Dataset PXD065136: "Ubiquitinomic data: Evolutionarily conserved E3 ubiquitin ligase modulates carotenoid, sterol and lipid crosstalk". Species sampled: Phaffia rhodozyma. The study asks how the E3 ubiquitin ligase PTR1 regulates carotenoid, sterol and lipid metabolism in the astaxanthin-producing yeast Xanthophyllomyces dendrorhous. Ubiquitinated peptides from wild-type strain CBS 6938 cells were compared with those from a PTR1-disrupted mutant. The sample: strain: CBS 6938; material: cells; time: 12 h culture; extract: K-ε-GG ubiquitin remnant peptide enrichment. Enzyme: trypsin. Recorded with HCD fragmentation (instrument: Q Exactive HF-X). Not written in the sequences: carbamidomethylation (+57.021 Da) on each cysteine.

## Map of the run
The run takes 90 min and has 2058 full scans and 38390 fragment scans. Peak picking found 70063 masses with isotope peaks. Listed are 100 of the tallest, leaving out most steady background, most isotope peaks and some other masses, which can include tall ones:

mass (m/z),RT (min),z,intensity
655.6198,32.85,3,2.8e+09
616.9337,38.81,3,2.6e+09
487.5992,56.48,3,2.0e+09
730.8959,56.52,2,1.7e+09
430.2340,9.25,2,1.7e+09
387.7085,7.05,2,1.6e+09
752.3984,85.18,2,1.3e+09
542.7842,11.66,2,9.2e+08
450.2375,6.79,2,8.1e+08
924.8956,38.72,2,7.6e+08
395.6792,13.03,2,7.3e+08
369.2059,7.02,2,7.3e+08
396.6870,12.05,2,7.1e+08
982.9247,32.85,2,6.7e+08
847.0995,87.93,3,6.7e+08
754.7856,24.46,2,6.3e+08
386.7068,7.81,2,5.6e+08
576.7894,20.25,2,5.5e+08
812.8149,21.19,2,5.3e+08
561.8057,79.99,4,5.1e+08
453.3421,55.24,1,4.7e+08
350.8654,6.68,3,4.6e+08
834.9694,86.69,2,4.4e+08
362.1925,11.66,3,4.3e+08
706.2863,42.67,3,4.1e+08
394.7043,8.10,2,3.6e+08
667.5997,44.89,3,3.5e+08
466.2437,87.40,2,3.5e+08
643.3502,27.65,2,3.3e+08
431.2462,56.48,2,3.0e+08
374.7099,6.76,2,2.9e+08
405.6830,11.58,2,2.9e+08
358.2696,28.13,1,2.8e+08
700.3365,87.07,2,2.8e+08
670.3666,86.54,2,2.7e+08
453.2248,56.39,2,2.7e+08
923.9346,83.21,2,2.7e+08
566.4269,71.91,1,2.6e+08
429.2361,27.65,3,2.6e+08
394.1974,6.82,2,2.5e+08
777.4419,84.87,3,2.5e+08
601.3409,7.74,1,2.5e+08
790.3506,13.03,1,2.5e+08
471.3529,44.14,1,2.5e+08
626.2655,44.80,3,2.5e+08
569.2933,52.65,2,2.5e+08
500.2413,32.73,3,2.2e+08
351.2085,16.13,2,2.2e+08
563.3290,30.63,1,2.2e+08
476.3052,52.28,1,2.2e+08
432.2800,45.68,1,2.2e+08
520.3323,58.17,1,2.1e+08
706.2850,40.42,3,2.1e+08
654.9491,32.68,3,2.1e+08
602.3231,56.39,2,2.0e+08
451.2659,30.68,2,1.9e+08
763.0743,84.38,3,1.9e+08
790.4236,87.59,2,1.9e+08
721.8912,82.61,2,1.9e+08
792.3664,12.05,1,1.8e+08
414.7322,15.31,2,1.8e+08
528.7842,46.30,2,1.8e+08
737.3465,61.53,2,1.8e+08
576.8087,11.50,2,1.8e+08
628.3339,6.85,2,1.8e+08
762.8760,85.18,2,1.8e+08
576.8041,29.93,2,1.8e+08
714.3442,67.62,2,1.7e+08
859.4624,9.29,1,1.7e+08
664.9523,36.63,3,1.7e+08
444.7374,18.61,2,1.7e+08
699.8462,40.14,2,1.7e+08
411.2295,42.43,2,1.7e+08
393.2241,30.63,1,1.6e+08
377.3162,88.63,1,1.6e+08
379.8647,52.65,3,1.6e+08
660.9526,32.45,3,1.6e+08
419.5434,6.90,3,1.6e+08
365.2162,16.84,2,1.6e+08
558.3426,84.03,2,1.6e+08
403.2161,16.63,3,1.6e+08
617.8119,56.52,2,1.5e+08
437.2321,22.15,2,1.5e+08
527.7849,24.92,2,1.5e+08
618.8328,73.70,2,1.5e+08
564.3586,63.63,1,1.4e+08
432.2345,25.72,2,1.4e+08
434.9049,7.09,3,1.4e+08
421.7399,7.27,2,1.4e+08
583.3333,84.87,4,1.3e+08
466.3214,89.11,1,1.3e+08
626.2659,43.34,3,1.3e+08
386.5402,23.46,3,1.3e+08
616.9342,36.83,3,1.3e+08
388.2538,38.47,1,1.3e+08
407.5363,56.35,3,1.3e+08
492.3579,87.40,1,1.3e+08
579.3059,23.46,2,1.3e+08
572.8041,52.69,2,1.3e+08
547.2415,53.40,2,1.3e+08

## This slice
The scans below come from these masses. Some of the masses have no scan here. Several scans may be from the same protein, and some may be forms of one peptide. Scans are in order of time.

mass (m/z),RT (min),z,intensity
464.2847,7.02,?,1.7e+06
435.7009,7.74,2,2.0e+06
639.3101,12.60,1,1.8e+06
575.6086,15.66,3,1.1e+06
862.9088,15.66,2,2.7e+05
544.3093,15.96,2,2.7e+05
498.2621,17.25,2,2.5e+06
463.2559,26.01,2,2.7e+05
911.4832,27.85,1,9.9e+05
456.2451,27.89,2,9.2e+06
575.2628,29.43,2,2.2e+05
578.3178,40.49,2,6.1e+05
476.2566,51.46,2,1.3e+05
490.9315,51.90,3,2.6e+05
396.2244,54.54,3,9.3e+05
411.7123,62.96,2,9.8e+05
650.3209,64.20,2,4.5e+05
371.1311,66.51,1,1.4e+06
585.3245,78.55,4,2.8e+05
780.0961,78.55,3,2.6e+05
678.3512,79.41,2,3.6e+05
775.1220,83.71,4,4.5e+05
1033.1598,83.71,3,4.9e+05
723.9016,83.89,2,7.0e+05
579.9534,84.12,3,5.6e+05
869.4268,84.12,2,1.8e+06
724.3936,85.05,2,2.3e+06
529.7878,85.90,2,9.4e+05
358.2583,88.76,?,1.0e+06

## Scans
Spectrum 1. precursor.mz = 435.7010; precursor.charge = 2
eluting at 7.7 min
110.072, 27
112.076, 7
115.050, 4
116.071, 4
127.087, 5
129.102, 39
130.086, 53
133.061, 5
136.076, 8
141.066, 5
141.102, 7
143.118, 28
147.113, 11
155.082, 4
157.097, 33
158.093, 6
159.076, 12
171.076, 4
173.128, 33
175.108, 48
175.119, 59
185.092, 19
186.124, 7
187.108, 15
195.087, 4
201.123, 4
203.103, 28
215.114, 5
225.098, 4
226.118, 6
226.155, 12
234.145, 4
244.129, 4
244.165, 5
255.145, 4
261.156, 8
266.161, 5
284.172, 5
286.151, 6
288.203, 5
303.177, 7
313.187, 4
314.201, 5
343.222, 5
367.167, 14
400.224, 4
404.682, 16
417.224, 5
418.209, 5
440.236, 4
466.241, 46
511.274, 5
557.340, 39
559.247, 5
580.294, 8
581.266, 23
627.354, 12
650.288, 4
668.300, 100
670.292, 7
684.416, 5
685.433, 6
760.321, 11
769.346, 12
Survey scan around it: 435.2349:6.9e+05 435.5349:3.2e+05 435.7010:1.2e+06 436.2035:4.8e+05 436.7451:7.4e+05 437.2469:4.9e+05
Peaks accounted for:
mz,ion
136.076,Imm-Y
158.093,y1-NH3
175.108,a2
175.119,y1
185.092,b2-H2O
203.103,b2
286.151,y2-NH3
303.177,y2
466.241,y3
581.266,y4
650.288,y5-H2O
668.300,y5
769.346,y6
Suggested sequence: TTSDYQR, 99%
From: Sorbitol utilization protein sou2 (A0A0F7SK71, Phaffia rhodozyma)

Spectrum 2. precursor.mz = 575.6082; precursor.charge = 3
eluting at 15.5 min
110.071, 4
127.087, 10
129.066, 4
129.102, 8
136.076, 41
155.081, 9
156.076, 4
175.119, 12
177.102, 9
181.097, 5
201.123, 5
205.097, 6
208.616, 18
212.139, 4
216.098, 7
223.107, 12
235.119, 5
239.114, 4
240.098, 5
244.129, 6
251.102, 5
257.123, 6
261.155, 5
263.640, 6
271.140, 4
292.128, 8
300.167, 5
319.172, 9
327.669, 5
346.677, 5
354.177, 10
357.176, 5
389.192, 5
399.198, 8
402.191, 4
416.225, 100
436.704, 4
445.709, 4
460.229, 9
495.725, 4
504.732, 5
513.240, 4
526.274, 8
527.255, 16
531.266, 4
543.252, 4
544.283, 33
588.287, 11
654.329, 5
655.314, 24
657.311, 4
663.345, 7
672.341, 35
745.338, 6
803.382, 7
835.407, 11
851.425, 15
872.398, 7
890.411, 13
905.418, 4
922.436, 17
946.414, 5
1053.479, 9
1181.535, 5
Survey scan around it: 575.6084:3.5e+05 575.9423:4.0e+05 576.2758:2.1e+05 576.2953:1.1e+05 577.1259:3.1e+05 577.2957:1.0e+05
Peaks accounted for:
mz,ion
110.071,Imm-H
127.087,a2
136.076,Imm-Y
155.081,b2
175.119,y1
208.616,y4^2
216.098,int. QS
223.107,int. SY-CO
235.119,int. PH
251.102,int. SY
257.123,int. QQ
263.640,y5-H2O^2
292.128,int. YQ
319.172,y3
327.669,y6-H2O^2
354.177,int. QQP
389.192,b4
399.198,y4-NH3
402.191,b8^2
416.225,y4
436.704,b9-H2O^2
445.709,b9^2
460.229,b5
526.274,y5-H2O
527.255,y5-NH3
531.266,int. PPHAQ
544.283,y5
588.287,b6
654.329,y6-H2O
655.314,y6-NH3
657.311,b7-H2O
672.341,y6
803.382,b8
835.407,y7
872.398,b9-H2O
890.411,b9
905.418,y8-NH3
922.436,y8
1053.479,b10
1181.535,b11
Suggested sequence: GPPHAQSQSYQQPSGR, 99%
From: Uncharacterized mRNA-associated protein RAP55 (A0A0F7SN46, Phaffia rhodozyma)

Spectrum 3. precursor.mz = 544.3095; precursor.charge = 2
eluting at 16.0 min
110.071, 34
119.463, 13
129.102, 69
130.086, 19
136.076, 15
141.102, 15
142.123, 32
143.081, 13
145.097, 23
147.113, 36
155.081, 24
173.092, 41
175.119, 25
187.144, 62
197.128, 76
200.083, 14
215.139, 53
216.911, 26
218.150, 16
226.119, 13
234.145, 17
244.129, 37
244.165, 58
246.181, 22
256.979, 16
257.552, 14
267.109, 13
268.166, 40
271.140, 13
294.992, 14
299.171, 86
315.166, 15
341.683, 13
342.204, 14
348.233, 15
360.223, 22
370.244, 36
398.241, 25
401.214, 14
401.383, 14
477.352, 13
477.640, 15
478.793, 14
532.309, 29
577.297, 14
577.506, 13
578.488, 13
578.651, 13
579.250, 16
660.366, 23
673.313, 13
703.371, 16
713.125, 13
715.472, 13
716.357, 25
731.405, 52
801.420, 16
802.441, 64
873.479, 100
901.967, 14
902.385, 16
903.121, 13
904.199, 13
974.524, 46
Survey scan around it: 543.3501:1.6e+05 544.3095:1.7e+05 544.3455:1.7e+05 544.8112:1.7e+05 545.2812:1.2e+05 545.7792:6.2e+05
Peaks accounted for:
mz,ion
129.102,y1-H2O
130.086,y1-NH3
147.113,y1
187.144,a2
197.128,b2-H2O
215.139,b2
218.150,y2
226.119,int. TAA-H2O
244.129,int. TAA
268.166,b3-H2O
271.140,int. AAQ
299.171,int. QVA
315.166,int. SQV
532.309,y5
660.366,y6
731.405,y7
802.441,y8
873.479,y9
974.524,y10
Suggested sequence: ITAAAQSQVAK, 99%
From: Acetylornithine aminotransferase (A0A0F7SP53, Phaffia rhodozyma)

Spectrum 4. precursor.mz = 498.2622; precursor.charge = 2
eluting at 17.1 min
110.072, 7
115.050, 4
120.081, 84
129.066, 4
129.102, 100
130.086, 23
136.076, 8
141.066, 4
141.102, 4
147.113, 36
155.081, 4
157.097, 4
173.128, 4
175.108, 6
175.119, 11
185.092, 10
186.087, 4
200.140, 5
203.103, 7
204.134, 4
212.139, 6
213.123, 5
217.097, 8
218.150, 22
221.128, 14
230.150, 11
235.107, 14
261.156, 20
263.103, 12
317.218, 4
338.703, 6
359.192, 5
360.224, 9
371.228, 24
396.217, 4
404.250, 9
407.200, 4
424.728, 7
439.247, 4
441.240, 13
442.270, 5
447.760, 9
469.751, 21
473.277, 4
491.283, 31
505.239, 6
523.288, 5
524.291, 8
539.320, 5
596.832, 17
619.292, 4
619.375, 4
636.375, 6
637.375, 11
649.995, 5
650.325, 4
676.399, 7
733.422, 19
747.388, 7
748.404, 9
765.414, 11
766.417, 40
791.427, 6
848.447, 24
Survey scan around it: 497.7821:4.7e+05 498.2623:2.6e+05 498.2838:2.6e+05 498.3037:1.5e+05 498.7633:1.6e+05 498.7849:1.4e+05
Peaks accounted for:
mz,ion
120.081,Imm-F
129.102,y1-H2O
130.086,y1-NH3
147.113,y1
200.140,y2-H2O
218.150,y2
235.107,a2
263.103,b2
317.218,y3
404.250,y4
424.728,y7^2
491.283,y5
505.239,b3
733.422,y6
848.447,y7
Suggested sequence: FDK(gg)SSVAK, 99%
From: Uncharacterized mRNA-associated protein RAP55 (A0A0F7SN46, Phaffia rhodozyma)

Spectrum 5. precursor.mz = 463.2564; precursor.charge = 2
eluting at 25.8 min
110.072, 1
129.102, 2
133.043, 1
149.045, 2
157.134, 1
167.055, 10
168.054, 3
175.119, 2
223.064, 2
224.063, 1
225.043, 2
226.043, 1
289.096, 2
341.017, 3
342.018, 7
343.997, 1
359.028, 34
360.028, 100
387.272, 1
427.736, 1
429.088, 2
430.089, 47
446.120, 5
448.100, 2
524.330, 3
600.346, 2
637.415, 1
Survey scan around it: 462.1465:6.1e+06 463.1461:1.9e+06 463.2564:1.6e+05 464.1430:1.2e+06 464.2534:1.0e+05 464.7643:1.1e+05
Peaks accounted for:
mz,ion
110.072,Imm-H
133.043,Imm-C(cam)
175.119,y1
289.096,b3
387.272,y3
427.736,y7^2
524.330,y4
637.415,y5
Suggested sequence: AGCIHLVR, 90%
From: Sorbitol utilization protein sou2 (A0A0F7SK71, Phaffia rhodozyma)

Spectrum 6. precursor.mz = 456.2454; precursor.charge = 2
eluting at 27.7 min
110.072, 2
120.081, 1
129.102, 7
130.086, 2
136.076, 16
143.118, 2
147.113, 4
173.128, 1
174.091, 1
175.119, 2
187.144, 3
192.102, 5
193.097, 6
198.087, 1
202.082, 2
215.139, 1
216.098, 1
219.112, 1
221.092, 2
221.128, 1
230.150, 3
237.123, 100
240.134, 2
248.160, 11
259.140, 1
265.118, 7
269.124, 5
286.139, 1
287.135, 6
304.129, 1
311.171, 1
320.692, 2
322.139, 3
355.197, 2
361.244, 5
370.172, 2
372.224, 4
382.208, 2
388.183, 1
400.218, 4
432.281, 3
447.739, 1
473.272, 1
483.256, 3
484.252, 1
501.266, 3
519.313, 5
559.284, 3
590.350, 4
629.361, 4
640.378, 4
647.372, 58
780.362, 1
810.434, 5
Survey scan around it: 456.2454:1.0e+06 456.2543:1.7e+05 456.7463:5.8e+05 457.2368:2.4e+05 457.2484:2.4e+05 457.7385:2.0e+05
Peaks accounted for:
mz,ion
129.102,y1-H2O
130.086,y1-NH3
136.076,Imm-Y
147.113,y1
187.144,int. LT-CO
193.097,int. YG-CO
198.087,int. GAS-H2O
215.139,int. LT
216.098,int. GAS
221.092,int. YG
230.150,y2-H2O
237.123,a2
248.160,y2
265.118,b2
287.135,int. GASA
304.129,b3-H2O
322.139,b3
361.244,y3
432.281,y4
519.313,y5
590.350,y6
629.361,y7-H2O
647.372,y7
810.434,y8
Suggested sequence: TYGASALTK, 99%
From: Acetylornithine aminotransferase (A0A0F7SP53, Phaffia rhodozyma)

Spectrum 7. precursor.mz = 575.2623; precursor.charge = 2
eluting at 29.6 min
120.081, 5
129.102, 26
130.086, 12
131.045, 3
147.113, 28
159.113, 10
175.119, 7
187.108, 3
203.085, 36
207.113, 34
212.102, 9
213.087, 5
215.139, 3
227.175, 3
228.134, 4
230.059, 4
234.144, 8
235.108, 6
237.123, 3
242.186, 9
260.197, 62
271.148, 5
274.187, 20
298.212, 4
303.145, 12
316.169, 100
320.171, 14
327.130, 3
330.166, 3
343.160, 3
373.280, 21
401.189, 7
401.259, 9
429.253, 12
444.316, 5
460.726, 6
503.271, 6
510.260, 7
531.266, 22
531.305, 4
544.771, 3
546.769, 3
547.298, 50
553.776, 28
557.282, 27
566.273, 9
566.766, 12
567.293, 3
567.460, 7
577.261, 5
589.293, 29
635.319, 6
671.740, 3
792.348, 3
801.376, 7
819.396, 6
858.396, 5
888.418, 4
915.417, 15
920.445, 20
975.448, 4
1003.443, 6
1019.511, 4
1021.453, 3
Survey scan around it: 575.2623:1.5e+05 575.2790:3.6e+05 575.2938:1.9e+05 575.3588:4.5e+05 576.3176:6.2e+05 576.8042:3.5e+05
Peaks accounted for:
mz,ion
120.081,Imm-F
175.119,y1
207.113,a2
235.108,b2
401.189,y7^2
589.293,y5
801.376,y7
858.396,y8
915.417,y9
Suggested sequence: SFGGPDPETSR, 90%
From: Uncharacterized protein (A0A0F7SQG8, Phaffia rhodozyma)

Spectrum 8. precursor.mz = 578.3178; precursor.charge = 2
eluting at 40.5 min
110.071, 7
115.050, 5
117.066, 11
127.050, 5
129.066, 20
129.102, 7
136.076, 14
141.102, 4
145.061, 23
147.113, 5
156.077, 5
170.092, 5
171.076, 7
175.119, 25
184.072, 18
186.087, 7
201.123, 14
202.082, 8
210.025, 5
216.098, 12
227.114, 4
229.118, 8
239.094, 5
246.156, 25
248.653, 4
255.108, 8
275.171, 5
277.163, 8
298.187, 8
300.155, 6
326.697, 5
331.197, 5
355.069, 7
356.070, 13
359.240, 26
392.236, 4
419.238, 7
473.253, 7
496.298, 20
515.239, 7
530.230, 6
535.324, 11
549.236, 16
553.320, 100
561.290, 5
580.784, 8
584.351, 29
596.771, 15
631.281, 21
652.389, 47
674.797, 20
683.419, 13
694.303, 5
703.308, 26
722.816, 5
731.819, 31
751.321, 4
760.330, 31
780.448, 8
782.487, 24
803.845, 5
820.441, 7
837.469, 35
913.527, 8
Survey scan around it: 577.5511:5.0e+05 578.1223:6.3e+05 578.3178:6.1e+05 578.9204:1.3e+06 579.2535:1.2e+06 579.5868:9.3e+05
Peaks accounted for: nothing assigned
Suggested sequence: no peptide assigned

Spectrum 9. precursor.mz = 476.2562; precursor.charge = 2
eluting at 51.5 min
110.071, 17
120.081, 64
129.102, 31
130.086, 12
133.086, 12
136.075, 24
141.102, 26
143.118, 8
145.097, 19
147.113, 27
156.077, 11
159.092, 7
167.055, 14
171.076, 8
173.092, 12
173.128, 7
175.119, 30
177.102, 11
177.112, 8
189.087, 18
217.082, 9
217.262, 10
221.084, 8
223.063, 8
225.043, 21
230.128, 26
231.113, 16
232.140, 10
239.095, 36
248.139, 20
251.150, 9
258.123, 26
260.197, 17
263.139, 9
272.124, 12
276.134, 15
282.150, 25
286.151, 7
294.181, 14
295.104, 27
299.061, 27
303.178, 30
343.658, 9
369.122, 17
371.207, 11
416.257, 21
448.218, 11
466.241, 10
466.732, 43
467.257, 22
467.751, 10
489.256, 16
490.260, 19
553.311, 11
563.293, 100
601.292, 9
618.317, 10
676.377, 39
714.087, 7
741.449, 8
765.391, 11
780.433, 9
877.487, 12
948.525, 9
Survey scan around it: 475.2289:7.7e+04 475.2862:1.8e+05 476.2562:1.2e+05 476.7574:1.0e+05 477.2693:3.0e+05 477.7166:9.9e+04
Peaks accounted for:
mz,ion
120.081,Imm-F
136.075,Imm-Y
175.119,y1
248.139,a2
258.123,b2-H2O
276.134,b2
282.150,y4^2
286.151,y2-NH3
303.178,y2
371.207,b3-H2O
466.241,y3
563.293,y4
676.377,y5
Suggested sequence: QFLPYQR, 99%
From: Uncharacterized protein (A0A0F7SQG8, Phaffia rhodozyma)

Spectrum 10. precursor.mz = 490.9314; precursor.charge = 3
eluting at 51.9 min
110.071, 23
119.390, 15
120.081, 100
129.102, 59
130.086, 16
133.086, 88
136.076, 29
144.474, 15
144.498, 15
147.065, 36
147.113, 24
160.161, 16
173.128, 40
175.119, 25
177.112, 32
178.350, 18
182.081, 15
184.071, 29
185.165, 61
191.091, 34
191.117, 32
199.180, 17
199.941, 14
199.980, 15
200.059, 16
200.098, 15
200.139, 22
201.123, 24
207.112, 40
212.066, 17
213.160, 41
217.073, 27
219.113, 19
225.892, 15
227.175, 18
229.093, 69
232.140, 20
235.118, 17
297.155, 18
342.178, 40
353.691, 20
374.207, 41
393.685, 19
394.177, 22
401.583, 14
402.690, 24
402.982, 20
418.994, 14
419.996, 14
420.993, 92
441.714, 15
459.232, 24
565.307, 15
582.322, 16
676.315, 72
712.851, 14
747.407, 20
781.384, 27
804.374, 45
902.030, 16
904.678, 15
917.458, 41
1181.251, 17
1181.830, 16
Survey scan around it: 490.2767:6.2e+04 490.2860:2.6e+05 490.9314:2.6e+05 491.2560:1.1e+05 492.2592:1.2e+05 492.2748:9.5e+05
Peaks accounted for:
mz,ion
110.071,Imm-H
136.076,Imm-Y
175.119,y1
212.066,b2-NH3
229.093,b2
232.140,y2
342.178,b3
393.685,y7-H2O^2
394.177,y7-NH3^2
402.690,y7^2
459.232,y8^2
565.307,y10^2
676.315,y6
804.374,y7
917.458,y8
Suggested sequence: NNIIVLQGSYHGR, 99%
From: Acetylornithine aminotransferase (A0A0F7SP53, Phaffia rhodozyma)

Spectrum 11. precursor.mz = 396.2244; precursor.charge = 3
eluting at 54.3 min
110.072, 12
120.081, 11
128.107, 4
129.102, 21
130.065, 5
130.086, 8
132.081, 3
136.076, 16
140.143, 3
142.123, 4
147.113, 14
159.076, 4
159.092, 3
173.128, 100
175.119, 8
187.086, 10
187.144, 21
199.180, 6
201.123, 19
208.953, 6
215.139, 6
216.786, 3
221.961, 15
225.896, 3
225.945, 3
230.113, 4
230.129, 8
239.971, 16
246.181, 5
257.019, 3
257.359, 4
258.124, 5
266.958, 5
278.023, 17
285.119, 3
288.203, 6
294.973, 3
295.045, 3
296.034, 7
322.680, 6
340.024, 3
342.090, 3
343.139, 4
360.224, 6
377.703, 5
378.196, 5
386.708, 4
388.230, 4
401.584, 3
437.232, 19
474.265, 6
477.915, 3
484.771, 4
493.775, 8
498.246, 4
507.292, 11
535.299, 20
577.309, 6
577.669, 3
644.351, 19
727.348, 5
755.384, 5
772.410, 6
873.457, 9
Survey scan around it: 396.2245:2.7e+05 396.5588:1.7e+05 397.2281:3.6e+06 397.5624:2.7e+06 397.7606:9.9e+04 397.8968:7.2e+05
Peaks accounted for:
mz,ion
110.072,Imm-H
120.081,Imm-F
129.102,y1-H2O
130.086,y1-NH3
147.113,y1
173.128,a2
187.144,int. IT-CO
201.123,b2
215.139,int. IT
230.113,int. TQ
246.181,y2
322.680,y5^2
360.224,y3
378.196,y6-NH3^2
386.708,y6^2
437.232,y7^2
484.771,y8-H2O^2
493.775,y8^2
498.246,int. HFNV
507.292,y4
644.351,y5
755.384,y6-NH3
772.410,y6
873.457,y7
Suggested sequence: SLITQHFNVK, 99%
From: Uncharacterized protein (A0A0F7SQG8, Phaffia rhodozyma)

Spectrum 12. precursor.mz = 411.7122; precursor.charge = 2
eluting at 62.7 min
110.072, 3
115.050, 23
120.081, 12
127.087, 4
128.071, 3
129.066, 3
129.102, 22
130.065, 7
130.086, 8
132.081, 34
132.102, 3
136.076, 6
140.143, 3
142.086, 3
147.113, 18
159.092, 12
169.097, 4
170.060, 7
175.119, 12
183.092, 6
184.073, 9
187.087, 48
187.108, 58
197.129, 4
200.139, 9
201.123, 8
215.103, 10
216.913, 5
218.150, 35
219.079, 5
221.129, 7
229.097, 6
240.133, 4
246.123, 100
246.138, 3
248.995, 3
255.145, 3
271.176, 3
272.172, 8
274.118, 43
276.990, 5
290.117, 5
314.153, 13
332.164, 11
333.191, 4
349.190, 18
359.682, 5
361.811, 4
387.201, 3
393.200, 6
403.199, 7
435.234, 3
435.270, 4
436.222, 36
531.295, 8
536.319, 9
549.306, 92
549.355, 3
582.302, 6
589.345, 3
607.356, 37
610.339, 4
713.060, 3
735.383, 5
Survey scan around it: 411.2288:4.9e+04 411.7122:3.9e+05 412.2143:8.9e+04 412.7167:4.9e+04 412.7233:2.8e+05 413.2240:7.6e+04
Peaks accounted for:
mz,ion
129.102,y1-H2O
130.086,y1-NH3
147.113,y1
159.092,Imm-W
200.139,y2-H2O
201.123,y2-NH3
218.150,y2
219.079,int. SM
246.123,a2
274.118,b2
290.117,int. SMA
332.164,y3-NH3
349.190,y3
359.682,y6-NH3^2
387.201,b3
403.199,parent-NH3^2
436.222,y4
531.295,y5-H2O
549.306,y5
735.383,y6
Suggested sequence: SWLSMAK, 99%
From: Uncharacterized protein (A0A0F7SQG8, Phaffia rhodozyma)

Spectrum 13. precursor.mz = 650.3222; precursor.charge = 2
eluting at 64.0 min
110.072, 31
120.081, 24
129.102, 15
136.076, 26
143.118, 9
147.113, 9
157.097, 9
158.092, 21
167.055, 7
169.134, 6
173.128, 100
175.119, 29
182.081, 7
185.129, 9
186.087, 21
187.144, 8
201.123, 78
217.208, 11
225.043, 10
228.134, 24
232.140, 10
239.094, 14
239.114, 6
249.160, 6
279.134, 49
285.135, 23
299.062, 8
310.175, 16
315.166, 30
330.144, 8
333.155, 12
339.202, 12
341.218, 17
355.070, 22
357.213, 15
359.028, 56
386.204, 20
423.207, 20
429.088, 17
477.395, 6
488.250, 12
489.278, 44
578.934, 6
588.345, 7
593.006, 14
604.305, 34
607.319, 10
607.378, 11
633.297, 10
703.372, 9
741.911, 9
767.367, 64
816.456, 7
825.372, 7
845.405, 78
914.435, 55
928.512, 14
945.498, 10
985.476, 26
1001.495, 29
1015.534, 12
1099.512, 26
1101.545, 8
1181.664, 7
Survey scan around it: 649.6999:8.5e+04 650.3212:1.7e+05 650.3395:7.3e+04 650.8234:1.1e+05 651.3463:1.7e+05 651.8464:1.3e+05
Peaks accounted for:
mz,ion
120.081,Imm-F
136.076,Imm-Y
158.092,y1-NH3
173.128,a2
175.119,y1
186.087,int. NA
201.123,b2
228.134,int. LN
315.166,b3
333.155,int. NAF
386.204,b4
489.278,y5
604.305,y6
767.367,y7
914.435,y8
985.476,y9
1099.512,y10
Suggested sequence: SLNAFYDSGAVR, 99%
From: Uncharacterized protein (A0A0F7SQG8, Phaffia rhodozyma)

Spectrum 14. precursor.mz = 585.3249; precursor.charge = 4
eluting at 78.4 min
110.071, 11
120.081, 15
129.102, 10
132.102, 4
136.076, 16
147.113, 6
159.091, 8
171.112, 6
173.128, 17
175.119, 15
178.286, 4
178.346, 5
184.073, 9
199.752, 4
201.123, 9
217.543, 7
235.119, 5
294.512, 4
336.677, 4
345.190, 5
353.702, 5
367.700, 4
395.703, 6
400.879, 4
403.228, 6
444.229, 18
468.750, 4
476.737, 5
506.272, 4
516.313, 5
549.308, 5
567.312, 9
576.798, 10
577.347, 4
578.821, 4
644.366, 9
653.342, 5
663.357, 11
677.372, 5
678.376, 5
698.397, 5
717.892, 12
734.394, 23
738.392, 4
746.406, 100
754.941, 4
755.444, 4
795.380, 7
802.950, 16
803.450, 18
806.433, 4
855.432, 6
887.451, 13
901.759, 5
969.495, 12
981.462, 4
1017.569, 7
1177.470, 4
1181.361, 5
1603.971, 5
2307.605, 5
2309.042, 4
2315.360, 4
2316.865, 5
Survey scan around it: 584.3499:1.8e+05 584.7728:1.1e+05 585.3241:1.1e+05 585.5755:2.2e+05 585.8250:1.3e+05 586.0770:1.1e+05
Peaks accounted for:
mz,ion
110.071,Imm-H
120.081,Imm-F
136.076,Imm-Y
171.112,int. IG
175.119,y1
367.700,b7^2
403.228,y3
516.313,y4
549.308,b5
578.821,y9-NH3^2
644.366,y5
663.357,b6
717.892,y11^2
734.394,b7
746.406,y12^2
802.950,y13^2
803.450,y13^2 iso1
1017.569,y8
Suggested sequence: IVHAQNAIGFNRPYIQLVER, 99%
From: Acetylornithine aminotransferase (A0A0F7SP53, Phaffia rhodozyma)

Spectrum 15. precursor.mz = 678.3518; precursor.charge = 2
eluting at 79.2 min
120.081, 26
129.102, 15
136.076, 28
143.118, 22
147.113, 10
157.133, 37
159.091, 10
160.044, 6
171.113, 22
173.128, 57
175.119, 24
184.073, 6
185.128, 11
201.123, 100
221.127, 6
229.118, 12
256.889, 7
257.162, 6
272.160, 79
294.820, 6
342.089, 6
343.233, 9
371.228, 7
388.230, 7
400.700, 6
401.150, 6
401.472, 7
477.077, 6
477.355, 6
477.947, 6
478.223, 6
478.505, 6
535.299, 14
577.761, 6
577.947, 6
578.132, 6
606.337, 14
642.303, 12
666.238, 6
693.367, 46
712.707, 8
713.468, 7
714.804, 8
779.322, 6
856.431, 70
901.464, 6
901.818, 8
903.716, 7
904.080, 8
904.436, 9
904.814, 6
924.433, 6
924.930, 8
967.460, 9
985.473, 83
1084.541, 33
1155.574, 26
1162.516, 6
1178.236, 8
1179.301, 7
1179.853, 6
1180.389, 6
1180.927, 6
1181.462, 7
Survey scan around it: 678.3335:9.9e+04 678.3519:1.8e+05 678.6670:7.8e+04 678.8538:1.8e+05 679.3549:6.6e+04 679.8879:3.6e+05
Peaks accounted for:
mz,ion
120.081,Imm-F
136.076,Imm-Y
143.118,int. AV-CO
157.133,int. LA-CO
171.113,int. AV
173.128,a2
175.119,y1
185.128,int. LA
201.123,b2
229.118,int. VE
257.162,y2-NH3
272.160,b3
343.233,a4
371.228,b4
388.230,y3
535.299,y4
606.337,y5
693.367,y6
856.431,y7
967.460,y8-H2O
985.473,y8
1084.541,y9
1155.574,y10
Suggested sequence: SLAVEYSAFNVR, 99%
From: Sorbitol utilization protein sou2 (A0A0F7SK71, Phaffia rhodozyma)

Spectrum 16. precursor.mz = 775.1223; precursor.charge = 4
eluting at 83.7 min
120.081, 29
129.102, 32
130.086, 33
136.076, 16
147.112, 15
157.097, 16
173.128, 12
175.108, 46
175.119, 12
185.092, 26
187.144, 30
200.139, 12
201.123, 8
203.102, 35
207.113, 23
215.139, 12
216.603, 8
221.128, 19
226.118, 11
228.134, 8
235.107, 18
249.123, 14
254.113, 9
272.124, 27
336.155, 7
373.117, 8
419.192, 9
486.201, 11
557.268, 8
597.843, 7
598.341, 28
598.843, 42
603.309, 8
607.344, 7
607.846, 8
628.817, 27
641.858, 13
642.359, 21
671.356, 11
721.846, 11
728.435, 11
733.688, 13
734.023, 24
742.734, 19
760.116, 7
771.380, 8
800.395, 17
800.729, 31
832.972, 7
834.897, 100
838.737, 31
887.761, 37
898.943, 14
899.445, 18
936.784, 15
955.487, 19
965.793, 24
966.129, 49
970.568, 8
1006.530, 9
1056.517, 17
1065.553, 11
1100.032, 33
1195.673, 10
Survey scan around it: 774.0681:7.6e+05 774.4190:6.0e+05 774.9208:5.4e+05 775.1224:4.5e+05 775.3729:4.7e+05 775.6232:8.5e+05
Peaks accounted for:
mz,ion
120.081,Imm-F
173.128,int. SI-CO
175.108,a2
175.119,y1
185.092,b2-H2O
200.139,int. QV-CO
201.123,int. SI
203.102,b2
207.113,int. SF-CO
228.134,int. QV
235.107,int. SF
272.124,b3-H2O
336.155,int. TSF
419.192,b4-H2O
628.817,y12^2
721.846,y14^2
733.688,y21^3
734.023,y21^3 iso1
771.380,y22^3
800.395,y23^3
800.729,y23^3 iso1
834.897,y16^2
838.737,y24^3
887.761,y25^3
898.943,y17^2
899.445,y17^2 iso1
936.784,y26^3
955.487,y18^2
965.793,y27^3
966.129,y27^3 iso1
1056.517,y20^2
1100.032,y21^2
Suggested sequence: TTSFFDSISSDLKPEADNGRPMNAGGQVR, 99%
From: Uncharacterized mRNA-associated protein RAP55 (A0A0F7SN46, Phaffia rhodozyma)

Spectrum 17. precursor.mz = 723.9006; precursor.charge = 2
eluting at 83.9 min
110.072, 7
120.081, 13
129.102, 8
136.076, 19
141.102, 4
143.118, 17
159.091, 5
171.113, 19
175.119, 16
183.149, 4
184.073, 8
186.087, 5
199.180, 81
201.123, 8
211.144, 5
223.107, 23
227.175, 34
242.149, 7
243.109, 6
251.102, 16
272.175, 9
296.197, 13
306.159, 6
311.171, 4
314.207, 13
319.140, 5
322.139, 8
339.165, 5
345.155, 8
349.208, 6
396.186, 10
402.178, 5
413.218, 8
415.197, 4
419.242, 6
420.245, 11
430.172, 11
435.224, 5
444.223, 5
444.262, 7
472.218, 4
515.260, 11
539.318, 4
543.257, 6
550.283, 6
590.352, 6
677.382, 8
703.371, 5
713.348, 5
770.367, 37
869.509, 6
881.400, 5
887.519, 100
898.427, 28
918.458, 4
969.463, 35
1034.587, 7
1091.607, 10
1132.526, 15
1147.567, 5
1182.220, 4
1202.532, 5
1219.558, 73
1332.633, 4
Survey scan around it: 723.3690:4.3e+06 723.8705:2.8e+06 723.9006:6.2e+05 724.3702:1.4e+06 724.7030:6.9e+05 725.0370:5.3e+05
Peaks accounted for:
mz,ion
120.081,Imm-F
129.102,y1-H2O
143.118,a2
171.113,b2
242.149,b3
243.109,int. ANG
319.140,int. NGF
339.165,b4-NH3
349.208,y3
396.186,b5-NH3
413.218,b5
420.245,y4
444.262,y9^2
539.318,int. PLSGIA
543.257,b6-NH3
590.352,y6
677.382,y7
869.509,y9-H2O
887.519,y9
1034.587,y10
1091.607,y11
Suggested sequence: GLANGFPLSGIATTK, 99%
From: Acetylornithine aminotransferase (A0A0F7SP53, Phaffia rhodozyma)
Further peaks fit a co-eluting peptide: IISYAQGYMLMR/2 at m/z 723.37, with y1 175.119, b2 227.175, y2 306.159, b3 314.207, y3 419.242, y4 550.283, y5 713.348, y6 770.367, y7 898.427, y8 969.463, y9 1132.526, y10 1219.558

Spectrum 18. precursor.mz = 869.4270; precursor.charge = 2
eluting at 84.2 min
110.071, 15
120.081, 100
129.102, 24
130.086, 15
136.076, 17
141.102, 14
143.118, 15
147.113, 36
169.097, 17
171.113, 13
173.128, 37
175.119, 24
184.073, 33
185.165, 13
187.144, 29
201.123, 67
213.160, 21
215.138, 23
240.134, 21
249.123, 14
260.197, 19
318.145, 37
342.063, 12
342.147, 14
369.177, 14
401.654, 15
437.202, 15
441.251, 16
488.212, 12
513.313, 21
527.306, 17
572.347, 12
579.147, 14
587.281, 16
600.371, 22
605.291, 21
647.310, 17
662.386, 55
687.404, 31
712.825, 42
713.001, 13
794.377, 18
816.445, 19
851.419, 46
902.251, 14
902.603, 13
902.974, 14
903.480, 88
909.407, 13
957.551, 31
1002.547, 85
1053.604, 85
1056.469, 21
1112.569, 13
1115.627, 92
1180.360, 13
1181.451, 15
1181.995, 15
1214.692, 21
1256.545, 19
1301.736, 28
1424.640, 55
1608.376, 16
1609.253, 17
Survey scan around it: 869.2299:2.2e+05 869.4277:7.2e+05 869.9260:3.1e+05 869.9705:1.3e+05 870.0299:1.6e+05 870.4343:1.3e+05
Peaks accounted for:
mz,ion
120.081,Imm-F
173.128,a2
175.119,y1
201.123,b2
240.134,int. PAA
369.177,int. PAAE
647.310,y6
712.825,y13^2
794.377,y7
909.407,y8
1056.469,y9
1256.545,y11
1424.640,y13
Suggested sequence: TVIPAAEFDFAESNAR, 99%
From: Uncharacterized mRNA-associated protein RAP55 (A0A0F7SN46, Phaffia rhodozyma)

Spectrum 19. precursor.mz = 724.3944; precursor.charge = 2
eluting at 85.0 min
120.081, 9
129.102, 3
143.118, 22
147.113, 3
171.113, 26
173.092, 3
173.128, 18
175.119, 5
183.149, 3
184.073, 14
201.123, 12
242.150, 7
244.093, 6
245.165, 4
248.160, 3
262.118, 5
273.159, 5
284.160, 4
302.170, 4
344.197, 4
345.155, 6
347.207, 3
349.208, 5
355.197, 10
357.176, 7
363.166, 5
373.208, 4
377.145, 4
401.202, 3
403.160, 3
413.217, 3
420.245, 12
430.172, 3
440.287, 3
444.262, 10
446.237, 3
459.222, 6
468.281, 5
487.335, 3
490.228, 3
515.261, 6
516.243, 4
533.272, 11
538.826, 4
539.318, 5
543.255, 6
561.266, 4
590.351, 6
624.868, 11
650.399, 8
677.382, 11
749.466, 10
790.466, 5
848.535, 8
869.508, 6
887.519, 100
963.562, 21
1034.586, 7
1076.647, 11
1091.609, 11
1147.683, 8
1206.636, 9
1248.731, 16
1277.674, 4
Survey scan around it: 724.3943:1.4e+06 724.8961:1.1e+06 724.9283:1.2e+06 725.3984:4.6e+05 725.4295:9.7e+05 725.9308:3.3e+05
Compared with scan 17, this peptide measures about 0.99 Da heavier. The peaks in common include scan 17's y3, y4, y6, y7, y9, y9^2, y10 and y11.
Peaks accounted for:
mz,ion
120.081,Imm-F
129.102,y1-H2O
143.118,a2
147.113,y1
171.113,b2
173.092,int. AT
173.128,int. LS-CO
201.123,int. LS
242.150,b3
244.093,int. AN(deam)G
248.160,y2
349.208,y3
355.197,int. PLSG
357.176,b4
420.245,y4
444.262,y9^2
468.281,int. PLSGI
533.272,a6
539.318,int. PLSGIA
543.255,b6-H2O
561.266,b6
590.351,y6
677.382,y7
790.466,y8
869.508,y9-H2O
887.519,y9
1034.586,y10
1091.609,y11
1206.636,y12
1277.674,y13
Suggested sequence: GLAN(deam)GFPLSGIATTK, 99%
From: Acetylornithine aminotransferase (A0A0F7SP53, Phaffia rhodozyma)

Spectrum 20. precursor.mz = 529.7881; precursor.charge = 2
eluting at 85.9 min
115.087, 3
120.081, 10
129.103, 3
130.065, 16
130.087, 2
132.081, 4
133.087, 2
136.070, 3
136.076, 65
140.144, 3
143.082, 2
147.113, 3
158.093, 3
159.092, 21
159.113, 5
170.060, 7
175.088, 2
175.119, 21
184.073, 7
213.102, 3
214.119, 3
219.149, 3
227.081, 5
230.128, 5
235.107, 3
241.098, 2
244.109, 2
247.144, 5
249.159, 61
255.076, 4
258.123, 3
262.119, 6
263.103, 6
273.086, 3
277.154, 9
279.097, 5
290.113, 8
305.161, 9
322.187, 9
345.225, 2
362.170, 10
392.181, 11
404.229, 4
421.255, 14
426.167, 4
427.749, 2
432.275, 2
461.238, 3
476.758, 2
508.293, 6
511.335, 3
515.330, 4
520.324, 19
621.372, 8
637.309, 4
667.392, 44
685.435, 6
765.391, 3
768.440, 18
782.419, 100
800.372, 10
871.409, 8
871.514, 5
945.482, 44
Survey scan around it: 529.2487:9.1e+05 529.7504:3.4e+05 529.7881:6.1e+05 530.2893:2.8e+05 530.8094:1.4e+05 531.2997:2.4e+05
Peaks accounted for:
mz,ion
120.081,Imm-F
136.076,Imm-Y
158.093,y1-NH3
175.119,y1
219.149,int. FV-CO
235.107,int. DF-CO
247.144,int. FV
249.159,a2
263.103,int. DF
277.154,b2
279.097,int. YD
305.161,y2-NH3
322.187,y2
362.170,int. DFV
392.181,b3
404.229,y3-NH3
421.255,y3
426.167,int. YDF
461.238,int. DFVV
520.324,y4
667.392,y5
765.391,y6-NH3
782.419,y6
945.482,y7
Suggested sequence: IYDFVVFR, 99%
From: Uncharacterized mRNA-associated protein RAP55 (A0A0F7SN46, Phaffia rhodozyma)

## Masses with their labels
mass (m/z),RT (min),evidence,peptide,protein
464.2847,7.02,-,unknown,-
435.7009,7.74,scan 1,TTSDYQR,Sorbitol utilization protein sou2 (A0A0F7SK71)
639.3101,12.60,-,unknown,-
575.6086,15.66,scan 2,GPPHAQSQSYQQPSGR,Uncharacterized mRNA-associated protein RAP55 (A0A0F7SN46)
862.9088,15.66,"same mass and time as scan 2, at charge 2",GPPHAQSQSYQQPSGR,Uncharacterized mRNA-associated protein RAP55 (A0A0F7SN46)
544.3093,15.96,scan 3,ITAAAQSQVAK,Acetylornithine aminotransferase (A0A0F7SP53)
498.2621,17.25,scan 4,FDK(gg)SSVAK,Uncharacterized mRNA-associated protein RAP55 (A0A0F7SN46)
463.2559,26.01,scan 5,AGCIHLVR,Sorbitol utilization protein sou2 (A0A0F7SK71)
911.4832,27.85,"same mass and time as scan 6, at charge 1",TYGASALTK,Acetylornithine aminotransferase (A0A0F7SP53)
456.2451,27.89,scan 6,TYGASALTK,Acetylornithine aminotransferase (A0A0F7SP53)
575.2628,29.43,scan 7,SFGGPDPETSR,Uncharacterized protein (A0A0F7SQG8)
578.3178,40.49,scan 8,unknown,-
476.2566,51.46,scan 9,QFLPYQR,Uncharacterized protein (A0A0F7SQG8)
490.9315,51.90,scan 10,NNIIVLQGSYHGR,Acetylornithine aminotransferase (A0A0F7SP53)
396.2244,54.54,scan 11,SLITQHFNVK,Uncharacterized protein (A0A0F7SQG8)
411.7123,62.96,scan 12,SWLSMAK,Uncharacterized protein (A0A0F7SQG8)
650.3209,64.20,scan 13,SLNAFYDSGAVR,Uncharacterized protein (A0A0F7SQG8)
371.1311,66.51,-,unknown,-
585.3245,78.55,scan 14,IVHAQNAIGFNRPYIQLVER,Acetylornithine aminotransferase (A0A0F7SP53)
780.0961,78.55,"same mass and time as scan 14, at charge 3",IVHAQNAIGFNRPYIQLVER,Acetylornithine aminotransferase (A0A0F7SP53)
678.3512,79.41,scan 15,SLAVEYSAFNVR,Sorbitol utilization protein sou2 (A0A0F7SK71)
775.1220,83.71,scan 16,TTSFFDSISSDLKPEADNGRPMNAGGQVR,Uncharacterized mRNA-associated protein RAP55 (A0A0F7SN46)
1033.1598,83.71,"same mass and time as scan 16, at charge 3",TTSFFDSISSDLKPEADNGRPMNAGGQVR,Uncharacterized mRNA-associated protein RAP55 (A0A0F7SN46)
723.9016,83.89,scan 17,GLANGFPLSGIATTK,Acetylornithine aminotransferase (A0A0F7SP53)
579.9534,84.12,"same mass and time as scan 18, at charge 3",TVIPAAEFDFAESNAR,Uncharacterized mRNA-associated protein RAP55 (A0A0F7SN46)
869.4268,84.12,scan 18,TVIPAAEFDFAESNAR,Uncharacterized mRNA-associated protein RAP55 (A0A0F7SN46)
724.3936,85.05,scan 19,GLAN(deam)GFPLSGIATTK,Acetylornithine aminotransferase (A0A0F7SP53)
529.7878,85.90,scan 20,IYDFVVFR,Uncharacterized mRNA-associated protein RAP55 (A0A0F7SN46)
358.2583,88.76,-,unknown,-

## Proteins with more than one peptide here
- Scans 1, 5 and 15: 3 peptides of Sorbitol utilization protein sou2 (A0A0F7SK71, Phaffia rhodozyma). These scans cover residues 5-11 and 187-206 of its 274 residues.
- Scans 2, 4, 16, 18 and 20: 5 peptides of Uncharacterized mRNA-associated protein RAP55 (A0A0F7SN46, Phaffia rhodozyma). These scans cover residues 60-67, 394-433 and 489-517 of its 602 residues.
- Scans 3, 6, 10, 14, 17 and 19: 5 peptides of Acetylornithine aminotransferase (A0A0F7SP53, Phaffia rhodozyma). These scans cover residues 93-123, 160-181 and 309-323 of its 479 residues.
- Scans 7, 9, 11, 12 and 13: 5 peptides of Uncharacterized protein (A0A0F7SQG8, Phaffia rhodozyma). These scans cover residues 122-132, 263-274, 315-321, 331-337 and 387-396 of its 800 residues.